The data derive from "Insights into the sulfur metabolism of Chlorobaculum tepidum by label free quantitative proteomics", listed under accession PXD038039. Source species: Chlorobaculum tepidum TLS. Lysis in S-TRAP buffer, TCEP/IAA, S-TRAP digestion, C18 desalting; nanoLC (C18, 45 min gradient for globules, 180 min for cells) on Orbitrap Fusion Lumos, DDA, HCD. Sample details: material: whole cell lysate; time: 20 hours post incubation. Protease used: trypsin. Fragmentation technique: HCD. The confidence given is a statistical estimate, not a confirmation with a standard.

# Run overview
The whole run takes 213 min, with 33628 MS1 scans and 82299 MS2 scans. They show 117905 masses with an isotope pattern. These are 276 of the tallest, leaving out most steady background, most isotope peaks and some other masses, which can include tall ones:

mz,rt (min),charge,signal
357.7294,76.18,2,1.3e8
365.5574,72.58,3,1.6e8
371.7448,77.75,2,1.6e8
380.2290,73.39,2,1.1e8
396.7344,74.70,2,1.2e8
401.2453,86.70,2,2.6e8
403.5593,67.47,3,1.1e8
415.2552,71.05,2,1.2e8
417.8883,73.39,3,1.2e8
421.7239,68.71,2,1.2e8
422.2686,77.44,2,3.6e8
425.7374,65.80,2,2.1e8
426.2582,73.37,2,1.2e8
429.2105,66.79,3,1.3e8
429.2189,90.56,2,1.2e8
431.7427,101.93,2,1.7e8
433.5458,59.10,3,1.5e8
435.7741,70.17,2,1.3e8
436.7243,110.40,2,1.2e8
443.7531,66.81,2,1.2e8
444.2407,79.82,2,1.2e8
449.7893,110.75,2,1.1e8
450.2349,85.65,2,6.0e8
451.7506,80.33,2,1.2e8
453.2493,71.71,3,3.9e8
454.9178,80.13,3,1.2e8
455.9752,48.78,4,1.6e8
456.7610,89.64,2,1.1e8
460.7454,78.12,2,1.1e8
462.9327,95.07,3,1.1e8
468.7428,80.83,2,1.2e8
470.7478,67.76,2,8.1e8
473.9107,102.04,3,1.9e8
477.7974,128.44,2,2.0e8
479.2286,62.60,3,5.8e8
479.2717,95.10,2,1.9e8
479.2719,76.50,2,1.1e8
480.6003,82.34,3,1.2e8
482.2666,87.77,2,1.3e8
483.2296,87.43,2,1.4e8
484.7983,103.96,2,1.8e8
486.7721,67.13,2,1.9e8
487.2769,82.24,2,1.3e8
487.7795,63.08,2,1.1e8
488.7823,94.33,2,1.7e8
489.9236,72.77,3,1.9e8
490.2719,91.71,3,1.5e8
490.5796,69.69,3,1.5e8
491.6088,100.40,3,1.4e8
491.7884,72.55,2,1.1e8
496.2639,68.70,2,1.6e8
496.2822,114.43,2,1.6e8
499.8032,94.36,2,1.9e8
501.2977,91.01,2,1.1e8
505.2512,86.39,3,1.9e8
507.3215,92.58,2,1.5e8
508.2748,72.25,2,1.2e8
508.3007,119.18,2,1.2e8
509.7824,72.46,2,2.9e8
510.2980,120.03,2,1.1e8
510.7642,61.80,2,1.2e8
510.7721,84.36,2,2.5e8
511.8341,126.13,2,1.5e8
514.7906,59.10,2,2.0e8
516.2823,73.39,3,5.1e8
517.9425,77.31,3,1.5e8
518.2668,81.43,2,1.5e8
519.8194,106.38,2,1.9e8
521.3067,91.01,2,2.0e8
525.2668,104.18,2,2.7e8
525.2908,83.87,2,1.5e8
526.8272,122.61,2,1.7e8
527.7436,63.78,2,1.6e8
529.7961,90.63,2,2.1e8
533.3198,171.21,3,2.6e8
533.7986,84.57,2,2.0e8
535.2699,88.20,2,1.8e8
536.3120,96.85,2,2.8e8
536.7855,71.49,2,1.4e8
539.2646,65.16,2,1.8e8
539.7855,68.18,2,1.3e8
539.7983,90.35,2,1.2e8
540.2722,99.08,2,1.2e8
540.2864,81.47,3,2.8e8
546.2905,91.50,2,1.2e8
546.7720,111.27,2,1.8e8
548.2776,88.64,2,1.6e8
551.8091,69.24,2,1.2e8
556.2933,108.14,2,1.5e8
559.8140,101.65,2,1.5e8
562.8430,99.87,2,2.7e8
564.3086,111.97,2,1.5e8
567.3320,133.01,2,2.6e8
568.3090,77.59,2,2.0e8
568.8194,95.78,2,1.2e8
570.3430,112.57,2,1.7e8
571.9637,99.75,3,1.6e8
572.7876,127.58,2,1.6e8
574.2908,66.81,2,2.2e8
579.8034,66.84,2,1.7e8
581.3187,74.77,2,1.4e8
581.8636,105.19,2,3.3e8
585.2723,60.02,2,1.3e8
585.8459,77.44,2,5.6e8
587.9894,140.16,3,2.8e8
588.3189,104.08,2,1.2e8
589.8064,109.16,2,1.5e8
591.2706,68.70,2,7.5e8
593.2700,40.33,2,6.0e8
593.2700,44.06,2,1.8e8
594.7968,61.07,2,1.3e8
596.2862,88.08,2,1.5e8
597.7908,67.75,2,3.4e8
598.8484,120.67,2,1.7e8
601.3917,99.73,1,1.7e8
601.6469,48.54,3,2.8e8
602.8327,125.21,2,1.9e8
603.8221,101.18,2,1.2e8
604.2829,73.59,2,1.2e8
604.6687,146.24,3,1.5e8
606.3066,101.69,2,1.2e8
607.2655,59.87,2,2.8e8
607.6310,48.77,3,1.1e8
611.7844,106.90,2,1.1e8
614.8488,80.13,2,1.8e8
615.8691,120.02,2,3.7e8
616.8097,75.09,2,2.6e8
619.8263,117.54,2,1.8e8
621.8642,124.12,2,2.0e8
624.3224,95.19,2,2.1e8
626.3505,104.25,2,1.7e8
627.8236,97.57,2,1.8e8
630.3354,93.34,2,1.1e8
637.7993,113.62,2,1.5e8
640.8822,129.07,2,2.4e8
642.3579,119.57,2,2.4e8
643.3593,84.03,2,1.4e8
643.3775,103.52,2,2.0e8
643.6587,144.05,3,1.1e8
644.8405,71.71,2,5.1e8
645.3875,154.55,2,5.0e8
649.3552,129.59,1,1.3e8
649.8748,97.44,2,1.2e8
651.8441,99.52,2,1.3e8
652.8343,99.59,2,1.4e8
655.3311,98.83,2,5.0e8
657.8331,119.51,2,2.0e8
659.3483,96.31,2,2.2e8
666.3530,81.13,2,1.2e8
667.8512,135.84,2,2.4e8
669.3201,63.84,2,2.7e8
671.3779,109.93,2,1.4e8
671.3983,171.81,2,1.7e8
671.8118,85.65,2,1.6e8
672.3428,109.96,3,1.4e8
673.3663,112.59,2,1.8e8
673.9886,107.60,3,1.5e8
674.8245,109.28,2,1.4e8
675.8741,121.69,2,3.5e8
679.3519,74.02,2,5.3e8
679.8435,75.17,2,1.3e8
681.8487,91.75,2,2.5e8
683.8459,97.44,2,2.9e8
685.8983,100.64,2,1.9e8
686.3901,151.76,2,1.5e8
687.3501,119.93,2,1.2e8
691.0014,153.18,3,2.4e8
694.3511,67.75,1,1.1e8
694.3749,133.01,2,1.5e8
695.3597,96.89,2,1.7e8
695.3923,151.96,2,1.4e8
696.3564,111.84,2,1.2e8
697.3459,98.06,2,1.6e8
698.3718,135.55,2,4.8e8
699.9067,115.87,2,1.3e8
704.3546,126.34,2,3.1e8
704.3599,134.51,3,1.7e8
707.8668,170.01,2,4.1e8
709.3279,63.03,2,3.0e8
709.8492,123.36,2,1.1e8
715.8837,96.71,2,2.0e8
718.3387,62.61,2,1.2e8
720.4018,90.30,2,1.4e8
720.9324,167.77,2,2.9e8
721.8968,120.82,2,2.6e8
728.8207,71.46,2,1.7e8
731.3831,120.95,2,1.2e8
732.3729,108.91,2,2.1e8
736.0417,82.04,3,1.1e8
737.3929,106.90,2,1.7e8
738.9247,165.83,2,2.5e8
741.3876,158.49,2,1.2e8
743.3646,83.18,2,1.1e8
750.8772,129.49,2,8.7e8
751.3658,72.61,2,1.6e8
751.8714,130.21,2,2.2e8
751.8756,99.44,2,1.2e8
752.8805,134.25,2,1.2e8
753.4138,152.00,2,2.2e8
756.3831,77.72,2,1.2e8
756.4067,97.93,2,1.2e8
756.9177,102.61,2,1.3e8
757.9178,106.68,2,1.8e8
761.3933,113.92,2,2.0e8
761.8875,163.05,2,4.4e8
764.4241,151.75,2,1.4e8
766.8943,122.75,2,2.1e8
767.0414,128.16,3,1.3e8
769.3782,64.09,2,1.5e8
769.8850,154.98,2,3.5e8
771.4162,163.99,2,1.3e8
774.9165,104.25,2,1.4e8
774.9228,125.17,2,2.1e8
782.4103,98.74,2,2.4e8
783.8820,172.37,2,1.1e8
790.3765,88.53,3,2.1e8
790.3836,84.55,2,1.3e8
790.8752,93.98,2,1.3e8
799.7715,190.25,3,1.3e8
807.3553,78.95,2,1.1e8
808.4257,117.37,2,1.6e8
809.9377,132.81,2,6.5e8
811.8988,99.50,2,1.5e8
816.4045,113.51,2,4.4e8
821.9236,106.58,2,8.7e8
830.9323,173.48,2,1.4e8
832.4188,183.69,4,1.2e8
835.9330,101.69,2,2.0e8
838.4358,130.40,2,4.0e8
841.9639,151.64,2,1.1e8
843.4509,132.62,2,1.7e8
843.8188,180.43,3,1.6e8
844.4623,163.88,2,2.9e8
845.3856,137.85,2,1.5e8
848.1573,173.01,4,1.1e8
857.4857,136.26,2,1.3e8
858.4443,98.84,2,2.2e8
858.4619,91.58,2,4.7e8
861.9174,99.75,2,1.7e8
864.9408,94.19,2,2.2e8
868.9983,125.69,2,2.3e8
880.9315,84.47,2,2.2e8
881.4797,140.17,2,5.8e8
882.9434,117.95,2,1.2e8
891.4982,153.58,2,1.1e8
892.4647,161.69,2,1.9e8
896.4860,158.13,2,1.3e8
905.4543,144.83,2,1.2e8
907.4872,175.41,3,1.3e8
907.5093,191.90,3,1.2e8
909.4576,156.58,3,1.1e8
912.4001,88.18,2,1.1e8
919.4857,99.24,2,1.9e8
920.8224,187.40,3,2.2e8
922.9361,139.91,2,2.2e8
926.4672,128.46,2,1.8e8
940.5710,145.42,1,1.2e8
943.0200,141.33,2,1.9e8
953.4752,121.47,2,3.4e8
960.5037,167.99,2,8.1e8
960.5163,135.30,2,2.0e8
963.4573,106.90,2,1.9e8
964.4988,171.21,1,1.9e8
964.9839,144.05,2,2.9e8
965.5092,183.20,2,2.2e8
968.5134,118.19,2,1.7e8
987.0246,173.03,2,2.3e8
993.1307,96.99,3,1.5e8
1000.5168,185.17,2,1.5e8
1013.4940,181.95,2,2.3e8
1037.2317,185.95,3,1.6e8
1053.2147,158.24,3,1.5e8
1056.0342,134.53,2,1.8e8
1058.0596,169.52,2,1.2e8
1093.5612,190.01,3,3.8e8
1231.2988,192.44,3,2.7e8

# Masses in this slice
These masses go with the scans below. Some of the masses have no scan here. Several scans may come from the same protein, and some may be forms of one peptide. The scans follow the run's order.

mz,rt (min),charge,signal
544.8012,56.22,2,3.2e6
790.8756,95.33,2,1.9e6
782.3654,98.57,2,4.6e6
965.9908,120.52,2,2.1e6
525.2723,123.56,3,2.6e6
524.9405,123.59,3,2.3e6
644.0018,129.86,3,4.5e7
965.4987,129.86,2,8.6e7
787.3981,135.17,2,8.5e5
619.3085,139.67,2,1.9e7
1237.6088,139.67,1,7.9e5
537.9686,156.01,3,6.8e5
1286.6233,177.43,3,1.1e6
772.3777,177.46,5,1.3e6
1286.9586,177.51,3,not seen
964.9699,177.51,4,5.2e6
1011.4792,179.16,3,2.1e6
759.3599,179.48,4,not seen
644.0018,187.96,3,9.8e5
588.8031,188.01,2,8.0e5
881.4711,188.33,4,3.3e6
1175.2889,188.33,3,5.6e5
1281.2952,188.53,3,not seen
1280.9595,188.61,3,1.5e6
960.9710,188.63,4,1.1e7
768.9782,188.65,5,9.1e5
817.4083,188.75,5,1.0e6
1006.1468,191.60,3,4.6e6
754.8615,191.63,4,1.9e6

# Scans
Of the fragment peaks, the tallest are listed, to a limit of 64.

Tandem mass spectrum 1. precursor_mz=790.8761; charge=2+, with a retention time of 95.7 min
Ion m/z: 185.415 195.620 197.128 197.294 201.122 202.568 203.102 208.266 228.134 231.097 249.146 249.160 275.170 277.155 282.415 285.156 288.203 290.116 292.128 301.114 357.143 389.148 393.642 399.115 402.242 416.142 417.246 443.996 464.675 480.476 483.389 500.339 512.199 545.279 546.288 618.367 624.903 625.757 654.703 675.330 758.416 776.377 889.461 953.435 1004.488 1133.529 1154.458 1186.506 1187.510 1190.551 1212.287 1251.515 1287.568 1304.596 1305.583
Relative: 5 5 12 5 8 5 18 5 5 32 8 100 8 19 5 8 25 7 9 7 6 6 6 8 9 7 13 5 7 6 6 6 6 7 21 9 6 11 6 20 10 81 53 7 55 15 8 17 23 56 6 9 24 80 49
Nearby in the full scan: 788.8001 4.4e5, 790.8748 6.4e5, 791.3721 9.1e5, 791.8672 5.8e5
Possible peptides:
#1 YLNGEDITEEEIR (prob. 99%)
Source protein: Elongation factor G (fusA-1, Q8KAG9)
Peaks accounted for: int(TE-28) (203.102); int(LN) (228.134); int(TE) (231.097); a2 (249.160); b2 (277.155); int(LNG) (285.156); y2 (288.203); int(NGE) (301.114); int(NGED) (416.142); y3 (417.246); y4 (546.288); y5 (675.330); y6 (776.377); y7 (889.461); y8 (1004.488); y9 (1133.529); y10 (1190.551); y11-17 (1287.568); y11 (1304.596)

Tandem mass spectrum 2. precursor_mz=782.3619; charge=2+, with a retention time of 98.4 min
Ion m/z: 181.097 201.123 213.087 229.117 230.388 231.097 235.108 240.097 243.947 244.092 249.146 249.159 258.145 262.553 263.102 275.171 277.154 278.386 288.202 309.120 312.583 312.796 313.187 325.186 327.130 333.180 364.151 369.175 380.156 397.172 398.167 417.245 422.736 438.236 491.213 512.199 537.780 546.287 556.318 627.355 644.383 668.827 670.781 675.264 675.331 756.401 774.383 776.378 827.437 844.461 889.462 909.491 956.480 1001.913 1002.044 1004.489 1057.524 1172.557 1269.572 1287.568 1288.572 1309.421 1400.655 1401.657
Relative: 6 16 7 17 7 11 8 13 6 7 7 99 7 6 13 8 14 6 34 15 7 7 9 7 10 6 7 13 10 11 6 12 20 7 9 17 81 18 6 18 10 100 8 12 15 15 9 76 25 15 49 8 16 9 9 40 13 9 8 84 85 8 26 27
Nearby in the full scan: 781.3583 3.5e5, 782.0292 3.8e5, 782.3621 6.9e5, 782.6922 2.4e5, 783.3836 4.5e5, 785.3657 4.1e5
Against scan 1, this peptide measures about 17.03 Da lighter. Recurring here: scan 1's b2, y2, y3, y4, y5, y6, y7 and y8. Shifted by that mass: that scan's y11 to 1287.568.
Possible peptides:
#1 YLN[Ammonia-loss]GEDITEEEIR (prob. 70%)
Source protein: Elongation factor G (fusA-1, Q8KAG9), if the peptide is right
Peaks accounted for: a2 (249.159); b2 (277.154); y2 (288.202); int(LN[Ammonia-loss]GE) (397.172); y3 (417.245); y4 (546.287); b6 (675.264); y5 (675.331); y6 (776.378); y7 (889.462); y8 (1004.489); y11 (1287.568); y11+i (1288.572); y12 (1400.655); y12+i (1401.657)

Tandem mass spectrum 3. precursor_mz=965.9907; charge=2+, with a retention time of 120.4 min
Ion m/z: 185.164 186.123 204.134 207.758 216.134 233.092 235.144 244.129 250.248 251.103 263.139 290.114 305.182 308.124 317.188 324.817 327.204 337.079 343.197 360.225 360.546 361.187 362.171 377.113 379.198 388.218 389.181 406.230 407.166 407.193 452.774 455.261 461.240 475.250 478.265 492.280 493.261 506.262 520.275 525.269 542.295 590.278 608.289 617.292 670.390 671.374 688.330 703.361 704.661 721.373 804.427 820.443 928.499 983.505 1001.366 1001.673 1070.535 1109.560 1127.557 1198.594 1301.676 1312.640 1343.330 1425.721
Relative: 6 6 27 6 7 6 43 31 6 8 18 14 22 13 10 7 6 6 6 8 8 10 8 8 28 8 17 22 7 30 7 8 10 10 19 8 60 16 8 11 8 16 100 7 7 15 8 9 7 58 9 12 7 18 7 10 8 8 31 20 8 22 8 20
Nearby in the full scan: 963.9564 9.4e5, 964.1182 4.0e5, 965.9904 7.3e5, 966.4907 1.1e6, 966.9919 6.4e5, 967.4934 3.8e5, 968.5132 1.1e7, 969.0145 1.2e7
Possible peptides:
#1 VYSGVLNAGSYVLN[Deamidated]STTGK (prob. 99%)
Source protein: Elongation factor G (fusA-1, Q8KAG9)
Peaks accounted for: y2-18 (186.123); y2 (204.134); int(YS-18) (233.092); a2 (235.144); int(SGV) (244.129); int(YS) (251.103); b2 (263.139); int(YSG-18) (290.114); y3 (305.182); int(YSG) (308.124); int(VLN) (327.204); a4 (379.198); y4-18 (388.218); b4-18 (389.181); y4 (406.230); b4 (407.193); y5-18 (475.250); a5 (478.265); y5 (493.261); b5 (506.262); y6-18 (590.278); y6 (608.289); y7-18 (703.361); y7 (721.373); b8 (804.427); y8 (820.443); y9 (983.505); y10 (1070.535); y11 (1127.557); y12 (1198.594); y13 (1312.640); y14 (1425.721)

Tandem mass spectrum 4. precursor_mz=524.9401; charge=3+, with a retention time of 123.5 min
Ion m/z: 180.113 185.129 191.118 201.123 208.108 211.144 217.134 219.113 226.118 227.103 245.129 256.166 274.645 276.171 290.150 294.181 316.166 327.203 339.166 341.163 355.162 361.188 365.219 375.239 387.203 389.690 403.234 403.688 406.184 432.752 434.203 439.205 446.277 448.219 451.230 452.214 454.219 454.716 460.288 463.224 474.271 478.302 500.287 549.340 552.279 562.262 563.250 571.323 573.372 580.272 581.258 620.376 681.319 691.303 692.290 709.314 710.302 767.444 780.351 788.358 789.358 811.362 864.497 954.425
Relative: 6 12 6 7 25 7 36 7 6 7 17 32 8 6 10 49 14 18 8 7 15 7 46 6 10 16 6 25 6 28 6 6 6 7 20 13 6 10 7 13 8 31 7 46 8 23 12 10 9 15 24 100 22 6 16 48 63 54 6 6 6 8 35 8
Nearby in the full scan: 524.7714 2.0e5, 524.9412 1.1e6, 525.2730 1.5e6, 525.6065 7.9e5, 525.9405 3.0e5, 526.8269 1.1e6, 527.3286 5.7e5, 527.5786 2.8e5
Possible peptides:
#1 QPKD[Dehydrated]EEPFAALAFK (prob. 60%)
#2 QPKDE[Dehydrated]EPFAALAFK (prob. 25%)
The peaks do not settle the modification site.
Source protein: Elongation factor G (fusA-1, Q8KAG9)
Peaks accounted for, assuming the first: int(AL) (185.129); int(FA-28) (191.118); b2-18 (208.108); int(PF-28) (217.134); int(FA) (219.113); b2 (226.118); int(EP) (227.103); int(PF) (245.129); int(AAL) (256.166); y2-18 (276.171); int(FAA) (290.150); y2 (294.181); int(PFA) (316.166); int(AALA) (327.203); b6(2+) (355.162); y3 (365.219); int(PFAA) (387.203); int(FAAL) (403.234); b7(2+) (403.688); y8(2+) (432.752); b4-17 (434.203); b4 (451.230); int(PKD[Dehydrated]E) (452.214); y4-18 (460.288); y4 (478.302); int(PFAAL) (500.287); y5 (549.340); a5 (552.279); b5-18 (562.262); b5-17 (563.250); int(PFAALA) (571.323); b5 (580.272); int(PKD[Dehydrated]EE) (581.258); y6 (620.376); a6 (681.319); b6-18 (691.303); b6-17 (692.290); b6 (709.314); y7 (767.444); b7-18 (788.358); y8 (864.497)

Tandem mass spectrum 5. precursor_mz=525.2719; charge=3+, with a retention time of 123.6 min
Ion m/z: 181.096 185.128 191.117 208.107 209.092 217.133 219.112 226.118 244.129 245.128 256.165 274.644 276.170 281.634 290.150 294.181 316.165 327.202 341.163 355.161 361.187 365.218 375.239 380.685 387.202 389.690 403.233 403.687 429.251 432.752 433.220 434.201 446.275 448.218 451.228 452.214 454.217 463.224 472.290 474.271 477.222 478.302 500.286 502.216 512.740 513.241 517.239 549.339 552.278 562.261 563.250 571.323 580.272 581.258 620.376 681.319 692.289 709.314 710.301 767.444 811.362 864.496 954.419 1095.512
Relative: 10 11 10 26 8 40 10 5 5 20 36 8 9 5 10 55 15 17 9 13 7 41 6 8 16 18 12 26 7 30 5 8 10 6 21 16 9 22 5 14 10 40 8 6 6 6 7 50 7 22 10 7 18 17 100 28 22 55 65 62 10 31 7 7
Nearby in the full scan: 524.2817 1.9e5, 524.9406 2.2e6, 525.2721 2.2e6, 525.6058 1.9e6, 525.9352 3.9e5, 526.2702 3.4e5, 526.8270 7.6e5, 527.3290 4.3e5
Possible peptides:
#1 [Gln->pyro-Glu]-QPKDEEPFAALAFK (prob. 90%)
Source protein: Elongation factor G (fusA-1, Q8KAG9)
Peaks accounted for: a2 (181.096); int(AL) (185.128); int(FA-28) (191.117); b2 (209.092); int(PF-28) (217.133); int(FA) (219.112); int(KD) (244.129); int(PF) (245.128); int(AAL) (256.165); y2-18 (276.170); int(FAA) (290.150); y2 (294.181); int(PFA) (316.165); int(AALA) (327.202); y3 (365.218); int(PFAA) (387.202); int(FAAL) (403.233); y8(2+) (432.752); b4-18 (434.201); b4 (452.214); y4 (478.302); int(PFAAL) (500.286); int(KDEE) (502.216); y5 (549.339); b5-18 (563.250); int(PFAALA) (571.323); b5 (581.258); y6 (620.376); b6-18 (692.289); b6 (710.301); y7 (767.444); y8 (864.496); b8 (954.419)

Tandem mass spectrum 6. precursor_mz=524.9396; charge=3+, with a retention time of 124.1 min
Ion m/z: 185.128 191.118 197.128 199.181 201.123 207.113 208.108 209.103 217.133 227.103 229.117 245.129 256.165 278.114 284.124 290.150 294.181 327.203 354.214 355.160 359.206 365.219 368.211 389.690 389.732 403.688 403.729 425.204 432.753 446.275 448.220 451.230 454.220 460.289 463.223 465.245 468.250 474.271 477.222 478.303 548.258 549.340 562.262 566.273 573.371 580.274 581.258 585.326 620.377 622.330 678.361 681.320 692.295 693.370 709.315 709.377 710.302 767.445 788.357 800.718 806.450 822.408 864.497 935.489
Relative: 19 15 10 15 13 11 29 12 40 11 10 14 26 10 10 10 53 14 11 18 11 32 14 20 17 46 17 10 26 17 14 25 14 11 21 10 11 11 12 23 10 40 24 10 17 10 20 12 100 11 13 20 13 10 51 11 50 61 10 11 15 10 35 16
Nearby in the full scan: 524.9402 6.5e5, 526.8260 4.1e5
Against scan 5, this peptide measures about 1.00 Da lighter. Recurring here: that scan's y2, y3, y4, y5, y6, y7, y8 and y8(2+). Shifted by that mass: scan 5's b5 to 580.274, b6 to 709.315.
Possible peptides:
#1 QPKD[Dehydrated]EEPFAALAFK (prob. 55%)
#2 QPKDE[Dehydrated]EPFAALAFK (prob. 20%)
#3 QPKDEE[Dehydrated]PFAALAFK (prob. 10%)
The peaks do not settle the modification site.
Source protein: Elongation factor G (fusA-1, Q8KAG9)
Peaks accounted for, assuming the first: int(AL) (185.128); b2-18 (208.108); int(PF-28) (217.133); int(EP) (227.103); int(PF) (245.129); int(AAL) (256.165); int(FAA) (290.150); y2 (294.181); int(AALA) (327.203); b3 (354.214); b6(2+) (355.160); y3 (365.219); b7(2+) (403.688); y8(2+) (432.753); b4 (451.230); y4-18 (460.289); b8(2+) (477.222); y4 (478.303); b10(2+) (548.258); y5 (549.340); b5-18 (562.262); b5 (580.274); int(PKD[Dehydrated]EE) (581.258); y6 (620.377); a6 (681.320); b6-17 (692.295); b6 (709.315); y7 (767.445); b7-18 (788.357); y8 (864.497)

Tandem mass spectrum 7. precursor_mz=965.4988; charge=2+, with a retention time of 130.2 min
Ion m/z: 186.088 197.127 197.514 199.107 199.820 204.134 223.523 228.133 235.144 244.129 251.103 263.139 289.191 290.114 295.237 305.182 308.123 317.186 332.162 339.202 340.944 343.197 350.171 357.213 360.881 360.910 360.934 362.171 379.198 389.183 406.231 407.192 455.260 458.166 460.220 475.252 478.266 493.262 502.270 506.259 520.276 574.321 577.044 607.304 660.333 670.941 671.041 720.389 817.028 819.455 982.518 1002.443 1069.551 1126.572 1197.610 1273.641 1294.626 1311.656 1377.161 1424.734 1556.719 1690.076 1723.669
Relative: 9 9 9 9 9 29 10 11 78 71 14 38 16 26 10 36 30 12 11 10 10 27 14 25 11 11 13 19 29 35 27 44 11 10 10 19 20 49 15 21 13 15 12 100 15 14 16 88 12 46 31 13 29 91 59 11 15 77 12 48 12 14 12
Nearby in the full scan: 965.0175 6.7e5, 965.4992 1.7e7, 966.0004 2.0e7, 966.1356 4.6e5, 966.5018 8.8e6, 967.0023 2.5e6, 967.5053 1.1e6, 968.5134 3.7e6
Relative to scan 3, the neutral mass is about 0.98 Da lighter. Recurring here: that scan's b2, b4, b5, y2, y3, y4 and y5. Moved by the same mass: that scan's y6 to 607.304, y7 to 720.389, y8 to 819.455, y9 to 982.518, y10 to 1069.551.
Possible peptides:
#1 VYSGVLNAGSYVLNSTTGK (prob. 99%)
Source protein: Elongation factor G (fusA-1, Q8KAG9)
Peaks accounted for: int(NA) (186.088); y2 (204.134); int(LN) (228.133); a2 (235.144); int(SGV) (244.129); int(YS) (251.103); b2 (263.139); int(YSG-18) (290.114); y3 (305.182); int(YSG) (308.123); b3-18 (332.162); b3 (350.171); int(SGVL) (357.213); a4 (379.198); b4-18 (389.183); y4 (406.231); b4 (407.192); y5-18 (475.252); a5 (478.266); y5 (493.262); b5 (506.259); y6 (607.304); y7 (720.389); y8 (819.455); y9 (982.518); y10 (1069.551); y11 (1126.572); y12 (1197.610); y13-17 (1294.626); y13 (1311.656); y14 (1424.734)

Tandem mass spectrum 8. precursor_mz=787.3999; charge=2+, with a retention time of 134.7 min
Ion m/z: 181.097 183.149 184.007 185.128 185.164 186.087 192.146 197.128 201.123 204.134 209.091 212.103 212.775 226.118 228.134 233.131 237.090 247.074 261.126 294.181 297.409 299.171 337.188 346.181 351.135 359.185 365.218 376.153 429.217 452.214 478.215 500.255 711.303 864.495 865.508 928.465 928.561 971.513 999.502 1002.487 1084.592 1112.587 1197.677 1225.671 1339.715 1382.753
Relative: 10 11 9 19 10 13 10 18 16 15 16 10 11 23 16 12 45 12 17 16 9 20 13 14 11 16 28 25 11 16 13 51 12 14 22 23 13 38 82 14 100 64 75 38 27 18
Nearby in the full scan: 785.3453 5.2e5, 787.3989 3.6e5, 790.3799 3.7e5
The same neutral mass as scan 5, in a different charge state, but 11 min later. Recurring here: that scan's b2, b4, y2, y3 and y8.
Possible peptides:
#1 [Gln->pyro-Glu]-QPKDEEPFAALAFK (prob. 90%)
Source protein: Elongation factor G (fusA-1, Q8KAG9)
Peaks accounted for: a2 (181.097); b2 (209.091); y2 (294.181); b3 (337.188); y3 (365.218); b4 (452.214); y8 (864.495)

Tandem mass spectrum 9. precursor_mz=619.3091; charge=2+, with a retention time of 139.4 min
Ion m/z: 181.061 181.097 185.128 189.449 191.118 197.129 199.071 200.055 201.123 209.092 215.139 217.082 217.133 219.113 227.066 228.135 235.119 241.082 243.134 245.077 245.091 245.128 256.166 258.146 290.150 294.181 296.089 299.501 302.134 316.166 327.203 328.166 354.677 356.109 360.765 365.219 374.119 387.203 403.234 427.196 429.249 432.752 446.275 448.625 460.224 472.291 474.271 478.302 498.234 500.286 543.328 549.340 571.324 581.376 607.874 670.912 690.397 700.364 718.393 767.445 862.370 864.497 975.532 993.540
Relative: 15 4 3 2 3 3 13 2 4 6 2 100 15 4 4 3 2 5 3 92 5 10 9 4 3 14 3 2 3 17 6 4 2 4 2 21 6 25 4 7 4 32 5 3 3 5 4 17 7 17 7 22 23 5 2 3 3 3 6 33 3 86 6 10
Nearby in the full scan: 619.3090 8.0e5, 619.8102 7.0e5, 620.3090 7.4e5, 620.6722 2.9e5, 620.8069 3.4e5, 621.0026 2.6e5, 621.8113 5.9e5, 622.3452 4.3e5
Compared with scan 8, the neutral mass is about 336.18 Da lighter. The peaks in common include that scan's y2, y3 and y8.
Possible peptides:
#1 DEEPFAALAFK (prob. 99%)
Source protein: Elongation factor G (fusA-1, Q8KAG9)
Peaks accounted for: int(AL) (185.128); int(FA-28) (191.118); a2 (217.082); int(PF-28) (217.133); int(FA) (219.113); b2-18 (227.066); b2 (245.077); int(PF) (245.128); int(AAL) (256.166); int(FAA) (290.150); y2 (294.181); int(PFA) (316.166); int(AALA) (327.203); b3-18 (356.109); y3 (365.219); b3 (374.119); int(PFAA) (387.203); int(FAAL) (403.234); y8(2+) (432.752); y4 (478.302); int(PFAAL) (500.286); y5 (549.340); int(PFAALA) (571.324); y7 (767.445); y8 (864.497); y9-18 (975.532); y9 (993.540)

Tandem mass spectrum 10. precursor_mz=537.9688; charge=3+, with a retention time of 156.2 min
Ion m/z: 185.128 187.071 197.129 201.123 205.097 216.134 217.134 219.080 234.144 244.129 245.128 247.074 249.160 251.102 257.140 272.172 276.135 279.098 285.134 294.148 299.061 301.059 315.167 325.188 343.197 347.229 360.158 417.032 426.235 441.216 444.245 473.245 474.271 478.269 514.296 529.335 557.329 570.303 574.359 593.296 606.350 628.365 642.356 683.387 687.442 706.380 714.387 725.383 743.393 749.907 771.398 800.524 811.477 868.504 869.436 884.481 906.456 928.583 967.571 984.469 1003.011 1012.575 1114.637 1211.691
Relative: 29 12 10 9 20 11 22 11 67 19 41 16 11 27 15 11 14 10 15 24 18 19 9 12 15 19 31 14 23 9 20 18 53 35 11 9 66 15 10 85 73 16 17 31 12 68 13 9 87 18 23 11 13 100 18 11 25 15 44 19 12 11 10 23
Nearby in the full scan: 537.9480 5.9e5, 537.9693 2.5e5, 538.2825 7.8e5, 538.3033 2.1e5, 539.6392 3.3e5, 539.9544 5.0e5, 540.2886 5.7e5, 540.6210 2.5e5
Possible peptides:
#1 IATDPFVGKLTFFR (prob. 99%)
Source protein: Elongation factor G (fusA-1, Q8KAG9)
Peaks accounted for: b2 (185.128); y4 (570.303); y10(2+) (606.350); y5 (683.387); y12(2+) (714.387); y13(2+) (749.907); y6 (811.477); y7 (868.504); y8 (967.571); y9 (1114.637); y10 (1211.691)
Probably co-isolated: KDVTIADYLDMISK, charge 3, m/z 537.95; its peaks: y2 (234.144); b2 (244.129); b3 (343.197); y3 (347.229); b4 (444.245); y4 (478.269); b5 (557.329); y5 (593.296); b6 (628.365); y6 (706.380); b7 (743.393); b8 (906.456); y8 (984.469)

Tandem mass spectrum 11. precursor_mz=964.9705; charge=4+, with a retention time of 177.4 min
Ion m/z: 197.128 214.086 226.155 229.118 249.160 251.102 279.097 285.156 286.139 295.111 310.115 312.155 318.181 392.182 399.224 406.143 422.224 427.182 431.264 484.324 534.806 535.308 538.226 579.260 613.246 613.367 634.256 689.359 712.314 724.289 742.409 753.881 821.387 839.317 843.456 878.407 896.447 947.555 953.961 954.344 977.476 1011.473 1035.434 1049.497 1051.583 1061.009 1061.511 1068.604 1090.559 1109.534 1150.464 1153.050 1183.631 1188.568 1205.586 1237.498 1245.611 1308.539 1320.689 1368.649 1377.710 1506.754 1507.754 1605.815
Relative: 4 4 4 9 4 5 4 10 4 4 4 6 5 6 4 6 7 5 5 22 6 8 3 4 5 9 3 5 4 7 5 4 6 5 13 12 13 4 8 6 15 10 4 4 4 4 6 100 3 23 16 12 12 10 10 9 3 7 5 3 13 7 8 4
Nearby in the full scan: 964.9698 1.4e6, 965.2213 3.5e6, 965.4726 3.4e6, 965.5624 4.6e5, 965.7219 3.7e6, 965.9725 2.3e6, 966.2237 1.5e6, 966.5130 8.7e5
Possible peptides:
#1 GVQFM[Oxidation]LDAVIDYLASPVDDGEVEGHDPKTEEPIVR (prob. 99%)
Source protein: Elongation factor G (fusA-1, Q8KAG9)
Peaks accounted for: int(PV) (197.128); int(PK) (226.155); int(LD) (229.118); int(DY-28) (251.102); int(DY) (279.097); b3 (285.156); int(DAV) (286.139); int(FM[Oxidation]) (295.111); int(GHD) (310.115); int(PVD) (312.155); int(IDY) (392.182); int(LDAV) (399.224); int(PVDD) (427.182); y4 (484.324); y9(2+) (534.806); y9(2+)+i (535.308); b5 (579.260); int(PVDDGE) (613.246); y5 (613.367); y12(2+) (689.359); y6 (742.409); y13(2+) (753.881); y7 (843.456); b8 (878.407); y16(2+) (896.447); y17(2+) (953.961); b9 (977.476); y18(2+) (1011.473); y9-17 (1051.583); y19(2+) (1061.009); y19(2+)+i (1061.511); y9 (1068.604); b10 (1090.559); y20(2+) (1109.534); y21(2+) (1153.050); y10 (1183.631); y22(2+) (1188.568); b11 (1205.586); y11 (1320.689); b12 (1368.649); y12 (1377.710); y13 (1506.754); y13+i (1507.754); y14 (1605.815)

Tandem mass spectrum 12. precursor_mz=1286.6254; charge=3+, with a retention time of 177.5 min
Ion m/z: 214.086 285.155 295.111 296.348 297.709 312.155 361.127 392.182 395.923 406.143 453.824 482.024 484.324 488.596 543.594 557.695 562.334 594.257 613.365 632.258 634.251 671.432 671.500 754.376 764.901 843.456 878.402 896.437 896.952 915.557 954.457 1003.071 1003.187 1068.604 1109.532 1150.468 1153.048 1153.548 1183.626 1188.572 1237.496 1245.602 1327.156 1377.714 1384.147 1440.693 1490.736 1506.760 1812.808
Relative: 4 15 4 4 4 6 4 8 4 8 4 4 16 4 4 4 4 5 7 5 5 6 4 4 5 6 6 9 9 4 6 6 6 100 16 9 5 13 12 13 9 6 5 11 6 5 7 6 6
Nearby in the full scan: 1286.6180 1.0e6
Possible peptides:
#1 GVQFM[Oxidation]LDAVIDYLASPVDDGEVEGHDPKTEEPIVR at M+1 (prob. 90%)
Source protein: Elongation factor G (fusA-1, Q8KAG9)
Peaks accounted for: b3 (285.155); int(FM[Oxidation]) (295.111); int(PVD) (312.155); int(IDY) (392.182); y4 (484.324); y5 (613.365); y7 (843.456); b8 (878.402); y16(2+) (896.437); y9 (1068.604); y20(2+) (1109.532); y21(2+) (1153.048); y21(2+)+i (1153.548); y10 (1183.626); y22(2+) (1188.572); y12 (1377.714); y25(2+) (1384.147); y26(2+) (1440.693); y13 (1506.760)

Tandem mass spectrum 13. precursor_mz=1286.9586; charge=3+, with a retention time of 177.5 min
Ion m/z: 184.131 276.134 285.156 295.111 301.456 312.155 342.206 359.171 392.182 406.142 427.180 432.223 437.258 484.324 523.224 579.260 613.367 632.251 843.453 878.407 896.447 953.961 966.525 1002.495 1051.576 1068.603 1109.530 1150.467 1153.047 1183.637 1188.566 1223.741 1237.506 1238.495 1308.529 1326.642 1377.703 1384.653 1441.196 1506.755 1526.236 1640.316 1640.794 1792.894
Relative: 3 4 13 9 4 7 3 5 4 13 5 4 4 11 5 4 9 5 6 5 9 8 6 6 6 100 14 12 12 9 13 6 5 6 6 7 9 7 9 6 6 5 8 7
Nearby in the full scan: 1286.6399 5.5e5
Possible peptides:
#1 GVQFM[Oxidation]LDAVIDYLASPVDDGEVEGHDPKTEEPIVR at M+2 (prob. 99%)
Source protein: Elongation factor G (fusA-1, Q8KAG9)
Peaks accounted for: int(QF) (276.134); b3 (285.156); int(FM[Oxidation]) (295.111); int(PVD) (312.155); int(IDY) (392.182); int(PVDD) (427.180); b4 (432.223); y4 (484.324); int(FM[Oxidation]LD) (523.224); b5 (579.260); y5 (613.367); y7 (843.453); b8 (878.407); y16(2+) (896.447); y17(2+) (953.961); y9-17 (1051.576); y9 (1068.603); y20(2+) (1109.530); y21(2+) (1153.047); y10 (1183.637); y22(2+) (1188.566); y24(2+) (1326.642); y12 (1377.703); y13 (1506.755)

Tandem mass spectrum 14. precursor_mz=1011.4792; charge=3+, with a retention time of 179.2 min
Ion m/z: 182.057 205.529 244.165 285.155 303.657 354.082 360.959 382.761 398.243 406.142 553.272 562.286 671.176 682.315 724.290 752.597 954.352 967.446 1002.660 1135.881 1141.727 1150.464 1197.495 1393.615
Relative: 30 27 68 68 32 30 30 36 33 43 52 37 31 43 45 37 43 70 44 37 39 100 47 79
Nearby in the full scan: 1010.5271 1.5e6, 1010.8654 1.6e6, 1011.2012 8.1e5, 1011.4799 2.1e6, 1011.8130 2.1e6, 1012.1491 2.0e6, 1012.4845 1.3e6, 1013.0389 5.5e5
Compared with scan 11, the neutral mass is about 824.44 Da lighter. Shared peaks include that scan's b3. Moved by the same mass: scan 11's y9 to 244.165 (y2 here), y12 to 553.272 (y5 here), y13 to 682.315 (y6 here).
Possible peptides:
#1 GVQFM[Oxidation]LDAVIDYLASPVDDGEVEGHDPK (prob. 90%)
Source protein: Elongation factor G (fusA-1, Q8KAG9)
Peaks accounted for: y2 (244.165); b3 (285.155); y5 (553.272); y6 (682.315); y9 (967.446); y11 (1197.495); y13 (1393.615)

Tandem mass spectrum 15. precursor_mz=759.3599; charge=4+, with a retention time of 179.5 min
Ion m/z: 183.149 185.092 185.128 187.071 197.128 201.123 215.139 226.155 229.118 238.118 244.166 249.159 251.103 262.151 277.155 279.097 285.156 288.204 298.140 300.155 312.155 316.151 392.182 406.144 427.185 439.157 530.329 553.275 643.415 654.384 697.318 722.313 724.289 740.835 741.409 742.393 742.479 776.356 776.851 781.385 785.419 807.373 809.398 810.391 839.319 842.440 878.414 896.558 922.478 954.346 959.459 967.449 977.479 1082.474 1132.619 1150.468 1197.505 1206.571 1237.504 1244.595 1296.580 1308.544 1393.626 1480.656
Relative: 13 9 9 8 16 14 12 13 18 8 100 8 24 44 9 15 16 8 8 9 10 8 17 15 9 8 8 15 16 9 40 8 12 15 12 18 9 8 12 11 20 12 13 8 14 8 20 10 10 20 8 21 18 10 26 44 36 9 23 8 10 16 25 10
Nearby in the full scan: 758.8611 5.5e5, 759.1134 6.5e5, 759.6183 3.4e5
Possible peptides:
#1 GVQFM[Oxidation]LDAVIDYLASPVDDGEVEGHDPK at M+2 (prob. 99%)
Source protein: Elongation factor G (fusA-1, Q8KAG9)
Peaks accounted for: y2-18 (226.155); y2 (244.166); b3 (285.156); int(LDA) (300.155); int(PVD) (312.155); int(IDY) (392.182); int(PVDD) (427.185); int(EGHD) (439.157); y5 (553.275); y13(2+) (697.318); y14(2+) (740.835); y15(2+) (776.356); y15(2+)+i (776.851); y7 (781.385); b7 (807.373); b8 (878.414); y26(3+) (959.459); y9 (967.449); b9 (977.479); y10 (1082.474); y11 (1197.505); y12 (1296.580); y13 (1393.626); y14 (1480.656)

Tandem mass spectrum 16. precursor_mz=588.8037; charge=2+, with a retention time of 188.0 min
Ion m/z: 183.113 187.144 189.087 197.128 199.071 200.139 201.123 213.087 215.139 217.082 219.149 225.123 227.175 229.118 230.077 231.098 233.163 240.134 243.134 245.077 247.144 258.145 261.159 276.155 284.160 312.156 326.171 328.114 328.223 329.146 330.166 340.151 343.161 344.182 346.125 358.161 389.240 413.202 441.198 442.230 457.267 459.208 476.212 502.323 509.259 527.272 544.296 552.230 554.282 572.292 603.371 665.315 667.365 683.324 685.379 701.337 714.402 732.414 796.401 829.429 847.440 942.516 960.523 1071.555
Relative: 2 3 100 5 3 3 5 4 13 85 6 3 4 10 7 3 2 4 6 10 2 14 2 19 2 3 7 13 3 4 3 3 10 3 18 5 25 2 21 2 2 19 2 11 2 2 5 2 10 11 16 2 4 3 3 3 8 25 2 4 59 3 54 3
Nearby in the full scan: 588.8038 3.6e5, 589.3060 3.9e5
Possible peptides:
#1 SELDETLLEK (prob. 99%)
Source protein: Elongation factor G (fusA-1, Q8KAG9)
Peaks accounted for: int(TL-28) (187.144); a2 (189.087); int(TL-18) (197.128); b2-18 (199.071); int(LD-28) (201.123); int(ET-18) (213.087); int(TL) (215.139); b2 (217.082); int(EL-18) (225.123); int(LL) (227.175); int(LD) (229.118); int(ET) (231.098); int(EL) (243.134); int(DE) (245.077); y2-18 (258.145); y2 (276.155); b3-18 (312.156); int(ETL-18) (326.171); int(DET-18) (328.114); int(TLL) (328.223); b3 (330.166); int(ELD-18) (340.151); int(ETL) (344.182); int(DET) (346.125); int(ELD) (358.161); y3 (389.240); int(ETLL) (457.267); int(LDET) (459.208); y4 (502.323); y5 (603.371); y6-18 (714.402); y6 (732.414); y7-18 (829.429); y7 (847.440); y8-18 (942.516); y8 (960.523); y9-18 (1071.555)

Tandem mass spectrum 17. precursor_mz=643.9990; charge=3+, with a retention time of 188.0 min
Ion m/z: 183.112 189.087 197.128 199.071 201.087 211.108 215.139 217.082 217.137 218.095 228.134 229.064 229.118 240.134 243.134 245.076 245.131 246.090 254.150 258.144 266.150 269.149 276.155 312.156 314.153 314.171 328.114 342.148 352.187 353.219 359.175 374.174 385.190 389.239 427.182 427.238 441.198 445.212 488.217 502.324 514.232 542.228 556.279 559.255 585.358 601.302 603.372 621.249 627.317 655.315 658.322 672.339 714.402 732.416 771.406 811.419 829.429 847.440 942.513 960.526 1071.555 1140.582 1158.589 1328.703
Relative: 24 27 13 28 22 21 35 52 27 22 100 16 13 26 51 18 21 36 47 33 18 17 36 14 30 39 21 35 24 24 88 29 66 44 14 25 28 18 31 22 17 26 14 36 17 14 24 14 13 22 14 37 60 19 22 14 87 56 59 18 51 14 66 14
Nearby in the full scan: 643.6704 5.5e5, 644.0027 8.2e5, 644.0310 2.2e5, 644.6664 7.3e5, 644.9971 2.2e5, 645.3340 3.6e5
Possible peptides: no confident match

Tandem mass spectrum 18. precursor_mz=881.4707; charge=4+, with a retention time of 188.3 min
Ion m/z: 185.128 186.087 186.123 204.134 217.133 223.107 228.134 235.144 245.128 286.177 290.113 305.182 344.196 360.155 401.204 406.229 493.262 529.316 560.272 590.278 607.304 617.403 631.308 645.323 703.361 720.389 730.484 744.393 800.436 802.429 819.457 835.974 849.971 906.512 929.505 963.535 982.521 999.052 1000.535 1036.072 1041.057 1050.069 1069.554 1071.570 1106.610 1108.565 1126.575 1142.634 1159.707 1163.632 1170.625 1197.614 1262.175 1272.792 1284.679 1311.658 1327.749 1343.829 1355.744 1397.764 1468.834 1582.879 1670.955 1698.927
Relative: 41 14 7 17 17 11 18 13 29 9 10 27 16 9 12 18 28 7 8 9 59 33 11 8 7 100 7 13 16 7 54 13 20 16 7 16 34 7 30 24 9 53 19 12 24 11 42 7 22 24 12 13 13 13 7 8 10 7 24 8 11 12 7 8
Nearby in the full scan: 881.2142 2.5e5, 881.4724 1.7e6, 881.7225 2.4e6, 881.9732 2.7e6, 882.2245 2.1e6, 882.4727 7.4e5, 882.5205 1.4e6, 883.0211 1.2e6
Compared with scan 7, this peptide measures about 1592.87 Da heavier. Shared peaks include scan 7's y6, y7, y8, y9, y10, y11, y12 and y13.
Possible peptides:
#1 IATDPFVGKLTFFRVYSGVLNAGSYVLNSTTGK (prob. 99%)
Source protein: Elongation factor G (fusA-1, Q8KAG9)
Peaks accounted for: b2 (185.128); int(NA) (186.087); y2-18 (186.123); y2 (204.134); int(PF-28) (217.133); int(LN) (228.134); int(PF) (245.128); b3 (286.177); y3 (305.182); int(PFV) (344.196); int(DPF) (360.155); b4 (401.204); y4 (406.229); y5 (493.262); int(PFVGK) (529.316); y6-17 (590.278); y6 (607.304); b6 (645.323); y7-17 (703.361); y7 (720.389); b7 (744.393); y8-17 (802.429); y8 (819.457); b9 (929.505); y9 (982.521); b18(2+) (1000.535); b19-18(2+) (1041.057); b19(2+) (1050.069); y10 (1069.554); b20(2+) (1106.610); y11-18 (1108.565); y11 (1126.575); b21(2+) (1163.632); y12 (1197.614); b24-18(2+) (1262.175); y13 (1311.658)

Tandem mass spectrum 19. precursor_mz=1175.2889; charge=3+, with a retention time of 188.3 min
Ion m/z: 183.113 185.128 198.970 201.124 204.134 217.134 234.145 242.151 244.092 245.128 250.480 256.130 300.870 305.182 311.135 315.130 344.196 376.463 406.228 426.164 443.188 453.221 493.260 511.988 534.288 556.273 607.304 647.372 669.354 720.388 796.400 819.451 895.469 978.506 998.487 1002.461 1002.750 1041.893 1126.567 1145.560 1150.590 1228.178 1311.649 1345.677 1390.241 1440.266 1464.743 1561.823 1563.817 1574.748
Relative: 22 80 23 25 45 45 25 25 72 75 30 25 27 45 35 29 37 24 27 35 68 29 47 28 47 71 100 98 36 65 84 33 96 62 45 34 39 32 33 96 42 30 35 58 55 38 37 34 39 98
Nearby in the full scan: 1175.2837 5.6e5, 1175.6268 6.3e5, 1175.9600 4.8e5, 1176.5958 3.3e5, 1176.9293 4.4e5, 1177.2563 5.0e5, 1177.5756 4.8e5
Possible peptides:
#1 IATDPFVGKLTFFRVYSGVLNAGSYVLNSTTGK at M+1 (prob. 90%)
Source protein: Elongation factor G (fusA-1, Q8KAG9)
Peaks accounted for: b2 (185.128); y2 (204.134); y3 (305.182); int(PFV) (344.196); y4 (406.228); y5 (493.260); y6 (607.304); y7 (720.388); y8 (819.451); y11 (1126.567); y13 (1311.649); y26(2+) (1390.241); y29(2+) (1561.823)

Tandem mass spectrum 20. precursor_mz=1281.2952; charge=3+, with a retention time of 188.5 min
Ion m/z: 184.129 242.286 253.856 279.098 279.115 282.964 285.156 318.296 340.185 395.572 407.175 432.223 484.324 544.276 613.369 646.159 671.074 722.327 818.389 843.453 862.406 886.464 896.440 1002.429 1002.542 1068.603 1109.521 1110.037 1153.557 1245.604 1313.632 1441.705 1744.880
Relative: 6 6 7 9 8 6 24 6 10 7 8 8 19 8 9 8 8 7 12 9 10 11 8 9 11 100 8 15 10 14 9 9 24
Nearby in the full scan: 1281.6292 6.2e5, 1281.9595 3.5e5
Possible peptides:
#1 GVQFMLDAVIDYLASPVDDGEVEGHDPKTEEPIVR at M+1 (prob. 90%)
Source protein: Elongation factor G (fusA-1, Q8KAG9)
Peaks accounted for: int(DY) (279.098); int(FM) (279.115); b3 (285.156); int(EPI) (340.185); int(QFM) (407.175); b4 (432.223); y4 (484.324); y5 (613.369); y7 (843.453); b8 (862.406); y16(2+) (896.440); y9 (1068.603); y20(2+) (1109.521)

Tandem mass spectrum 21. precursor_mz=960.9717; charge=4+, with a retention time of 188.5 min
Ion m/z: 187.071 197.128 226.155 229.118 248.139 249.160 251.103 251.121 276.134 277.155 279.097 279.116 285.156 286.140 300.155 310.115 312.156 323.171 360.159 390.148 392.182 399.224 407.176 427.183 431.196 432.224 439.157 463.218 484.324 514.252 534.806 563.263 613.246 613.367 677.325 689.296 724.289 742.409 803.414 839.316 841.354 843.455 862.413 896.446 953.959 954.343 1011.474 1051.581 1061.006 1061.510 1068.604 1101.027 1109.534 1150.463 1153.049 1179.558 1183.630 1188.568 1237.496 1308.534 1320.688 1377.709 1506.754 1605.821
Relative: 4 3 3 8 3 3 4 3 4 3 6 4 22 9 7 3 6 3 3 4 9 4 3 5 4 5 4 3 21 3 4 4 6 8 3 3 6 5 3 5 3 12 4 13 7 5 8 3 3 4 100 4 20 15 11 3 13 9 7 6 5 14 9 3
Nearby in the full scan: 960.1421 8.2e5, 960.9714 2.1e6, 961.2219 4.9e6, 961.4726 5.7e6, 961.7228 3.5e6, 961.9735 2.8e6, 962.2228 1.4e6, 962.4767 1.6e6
Against scan 11, this peptide measures about 16.00 Da lighter. Shared peaks include scan 11's y14, y16(2+), y17(2+), y18(2+), y19(2+), y20(2+), y21(2+) and y22(2+). Moved by the same mass: that scan's b5 to 563.263, b8 to 862.413.
Possible peptides:
#1 GVQFMLDAVIDYLASPVDDGEVEGHDPKTEEPIVR (prob. 99%)
Source protein: Elongation factor G (fusA-1, Q8KAG9)
Peaks accounted for: int(DA) (187.071); int(PV) (197.128); int(PK) (226.155); int(LD) (229.118); int(QF-28) (248.139); int(YL-28) (249.160); int(DY-28) (251.103); int(FM-28) (251.121); int(QF) (276.134); int(YL) (277.155); int(DY) (279.097); int(FM) (279.116); b3 (285.156); int(DAV) (286.140); int(LDA) (300.155); int(GHD) (310.115); int(PVD) (312.156); int(MLD) (360.159); int(IDY) (392.182); int(LDAV) (399.224); int(QFM) (407.176); int(PVDD) (427.183); int(MLDA) (431.196); b4 (432.224); int(EGHD) (439.157); int(DYLA) (463.218); y4 (484.324); y9(2+) (534.806); b5 (563.263); int(PVDDGE) (613.246); y5 (613.367); y6 (742.409); y14(2+) (803.414); y7 (843.455); b8 (862.413); y16(2+) (896.446); y17(2+) (953.959); y18(2+) (1011.474); y9-17 (1051.581); y19(2+) (1061.006); y19(2+)+i (1061.510); y9 (1068.604); y20-17(2+) (1101.027); y20(2+) (1109.534); y21(2+) (1153.049); y22-18(2+) (1179.558); y10 (1183.630); y22(2+) (1188.568); y11 (1320.688); y12 (1377.709); y13 (1506.754); y14 (1605.821)

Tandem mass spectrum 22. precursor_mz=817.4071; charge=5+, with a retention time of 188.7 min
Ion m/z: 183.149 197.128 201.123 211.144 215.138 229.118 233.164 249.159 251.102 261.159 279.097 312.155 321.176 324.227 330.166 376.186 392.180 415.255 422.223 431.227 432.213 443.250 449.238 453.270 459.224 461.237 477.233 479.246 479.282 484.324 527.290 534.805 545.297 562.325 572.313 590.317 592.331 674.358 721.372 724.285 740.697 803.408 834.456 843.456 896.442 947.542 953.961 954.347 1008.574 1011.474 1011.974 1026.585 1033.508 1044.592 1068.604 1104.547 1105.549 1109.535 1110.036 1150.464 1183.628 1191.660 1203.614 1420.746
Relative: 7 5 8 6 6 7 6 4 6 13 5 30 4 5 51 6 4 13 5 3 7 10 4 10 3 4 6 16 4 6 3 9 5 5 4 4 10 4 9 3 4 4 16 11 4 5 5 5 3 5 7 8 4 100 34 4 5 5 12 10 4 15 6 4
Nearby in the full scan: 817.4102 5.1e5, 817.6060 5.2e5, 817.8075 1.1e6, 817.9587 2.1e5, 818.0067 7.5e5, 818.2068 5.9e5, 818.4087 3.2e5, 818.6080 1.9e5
Against scan 21, the neutral mass is about 242.14 Da heavier. Recurring here: that scan's y9, y9(2+), y10, y14(2+), y16(2+), y17(2+), y18(2+) and y20(2+). Moved by the same mass: scan 21's b3 to 527.290 (b5 here), b4 to 674.358 (b6 here), b8 to 1104.547 (b10 here).
Possible peptides:
#1 NKGVQFMLDAVIDYLASPVDDGEVEGHDPKTEEPIVR (prob. 90%)
Source protein: Elongation factor G (fusA-1, Q8KAG9)
Peaks accounted for: y4 (484.324); b5 (527.290); y9(2+) (534.805); b6 (674.358); y14(2+) (803.408); y7 (843.456); y16(2+) (896.442); y17(2+) (953.961); y18(2+) (1011.474); y18(2+)+i (1011.974); b9 (1033.508); y9 (1068.604); b10 (1104.547); b10+i (1105.549); y20(2+) (1109.535); y20(2+)+i (1110.036); y10 (1183.628); b11 (1203.614)

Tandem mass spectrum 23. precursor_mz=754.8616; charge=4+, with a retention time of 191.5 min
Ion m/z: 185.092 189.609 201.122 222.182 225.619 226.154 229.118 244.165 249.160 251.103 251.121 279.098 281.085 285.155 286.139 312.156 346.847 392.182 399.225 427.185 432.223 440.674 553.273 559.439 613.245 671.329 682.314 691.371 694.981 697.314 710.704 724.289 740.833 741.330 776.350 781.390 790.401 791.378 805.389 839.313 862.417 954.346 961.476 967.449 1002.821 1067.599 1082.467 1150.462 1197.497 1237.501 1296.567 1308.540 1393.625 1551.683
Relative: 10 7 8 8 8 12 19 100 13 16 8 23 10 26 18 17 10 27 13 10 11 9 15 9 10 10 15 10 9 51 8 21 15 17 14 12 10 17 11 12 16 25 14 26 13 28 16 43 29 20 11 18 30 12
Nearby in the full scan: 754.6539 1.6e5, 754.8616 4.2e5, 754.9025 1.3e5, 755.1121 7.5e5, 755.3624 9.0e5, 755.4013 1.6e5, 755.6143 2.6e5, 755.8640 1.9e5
Relative to scan 14, this peptide measures about 16.00 Da lighter. The peaks in common include that scan's b3, y2, y5, y6, y9, y11 and y13.
Possible peptides:
#1 GVQFMLDAVIDYLASPVDDGEVEGHDPK (prob. 99%)
Source protein: Elongation factor G (fusA-1, Q8KAG9)
Peaks accounted for: y5(3+) (185.092); int(LD-28) (201.122); y2-18 (226.154); int(LD) (229.118); y2 (244.165); int(DY-28) (251.103); int(DY) (279.098); b3 (285.155); int(DAV) (286.139); int(PVD) (312.156); int(IDY) (392.182); int(LDAV) (399.225); b4 (432.223); y5 (553.273); int(PVDDGE) (613.245); y6 (682.314); y13(2+) (697.314); y14(2+) (740.833); y14(2+)+i (741.330); y15(2+) (776.350); y7 (781.390); b7 (791.378); b8 (862.417); b9 (961.476); y9 (967.449); y10 (1082.467); y11 (1197.497); y12 (1296.567); y13 (1393.625); y15 (1551.683)

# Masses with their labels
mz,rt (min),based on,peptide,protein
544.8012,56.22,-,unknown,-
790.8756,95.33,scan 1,YLNGEDITEEEIR,fusA-1
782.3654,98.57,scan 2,YLN[Ammonia-loss]GEDITEEEIR (uncertain),"fusA-1, if the peptide is right"
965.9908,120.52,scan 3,VYSGVLNAGSYVLN[Deamidated]STTGK,fusA-1
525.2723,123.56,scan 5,[Gln->pyro-Glu]-QPKDEEPFAALAFK,fusA-1
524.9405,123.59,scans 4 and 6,QPKD[Dehydrated]EEPFAALAFK (site uncertain),fusA-1
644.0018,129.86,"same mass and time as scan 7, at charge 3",VYSGVLNAGSYVLNSTTGK,fusA-1
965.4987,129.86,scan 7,VYSGVLNAGSYVLNSTTGK,fusA-1
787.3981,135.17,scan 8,[Gln->pyro-Glu]-QPKDEEPFAALAFK,fusA-1
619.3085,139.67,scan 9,DEEPFAALAFK,fusA-1
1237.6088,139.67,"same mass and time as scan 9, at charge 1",DEEPFAALAFK,fusA-1
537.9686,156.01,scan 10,IATDPFVGKLTFFR,fusA-1
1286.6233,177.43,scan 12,GVQFM[Oxidation]LDAVIDYLASPVDDGEVEGHDPKTEEPIVR at M+1,fusA-1
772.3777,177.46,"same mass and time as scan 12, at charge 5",GVQFM[Oxidation]LDAVIDYLASPVDDGEVEGHDPKTEEPIVR at M+1,fusA-1
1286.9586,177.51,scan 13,GVQFM[Oxidation]LDAVIDYLASPVDDGEVEGHDPKTEEPIVR at M+2,fusA-1
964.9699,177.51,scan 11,GVQFM[Oxidation]LDAVIDYLASPVDDGEVEGHDPKTEEPIVR,fusA-1
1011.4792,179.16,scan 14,GVQFM[Oxidation]LDAVIDYLASPVDDGEVEGHDPK,fusA-1
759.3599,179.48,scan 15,GVQFM[Oxidation]LDAVIDYLASPVDDGEVEGHDPK at M+2,fusA-1
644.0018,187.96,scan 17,unknown,-
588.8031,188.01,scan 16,SELDETLLEK,fusA-1
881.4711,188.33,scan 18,IATDPFVGKLTFFRVYSGVLNAGSYVLNSTTGK,fusA-1
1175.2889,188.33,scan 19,IATDPFVGKLTFFRVYSGVLNAGSYVLNSTTGK at M+1,fusA-1
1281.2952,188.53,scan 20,GVQFMLDAVIDYLASPVDDGEVEGHDPKTEEPIVR at M+1,fusA-1
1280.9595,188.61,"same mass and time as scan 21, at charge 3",GVQFMLDAVIDYLASPVDDGEVEGHDPKTEEPIVR,fusA-1
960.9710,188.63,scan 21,GVQFMLDAVIDYLASPVDDGEVEGHDPKTEEPIVR,fusA-1
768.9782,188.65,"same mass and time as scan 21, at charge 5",GVQFMLDAVIDYLASPVDDGEVEGHDPKTEEPIVR,fusA-1
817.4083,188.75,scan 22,NKGVQFMLDAVIDYLASPVDDGEVEGHDPKTEEPIVR,fusA-1
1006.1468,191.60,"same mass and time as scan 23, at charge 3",GVQFMLDAVIDYLASPVDDGEVEGHDPK,fusA-1
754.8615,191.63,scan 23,GVQFMLDAVIDYLASPVDDGEVEGHDPK,fusA-1

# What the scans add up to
- Scans 1, 3, 4, 5, 6, 7, 8, 9, 10, 11, 12, 13, 14, 15, 16, 18, 19, 20, 21, 22 and 23: 10 peptides of Elongation factor G (fusA-1, Q8KAG9). These scans cover residues 228-250 and 273-356 of its 704 residues. Scan 2 may belong here too.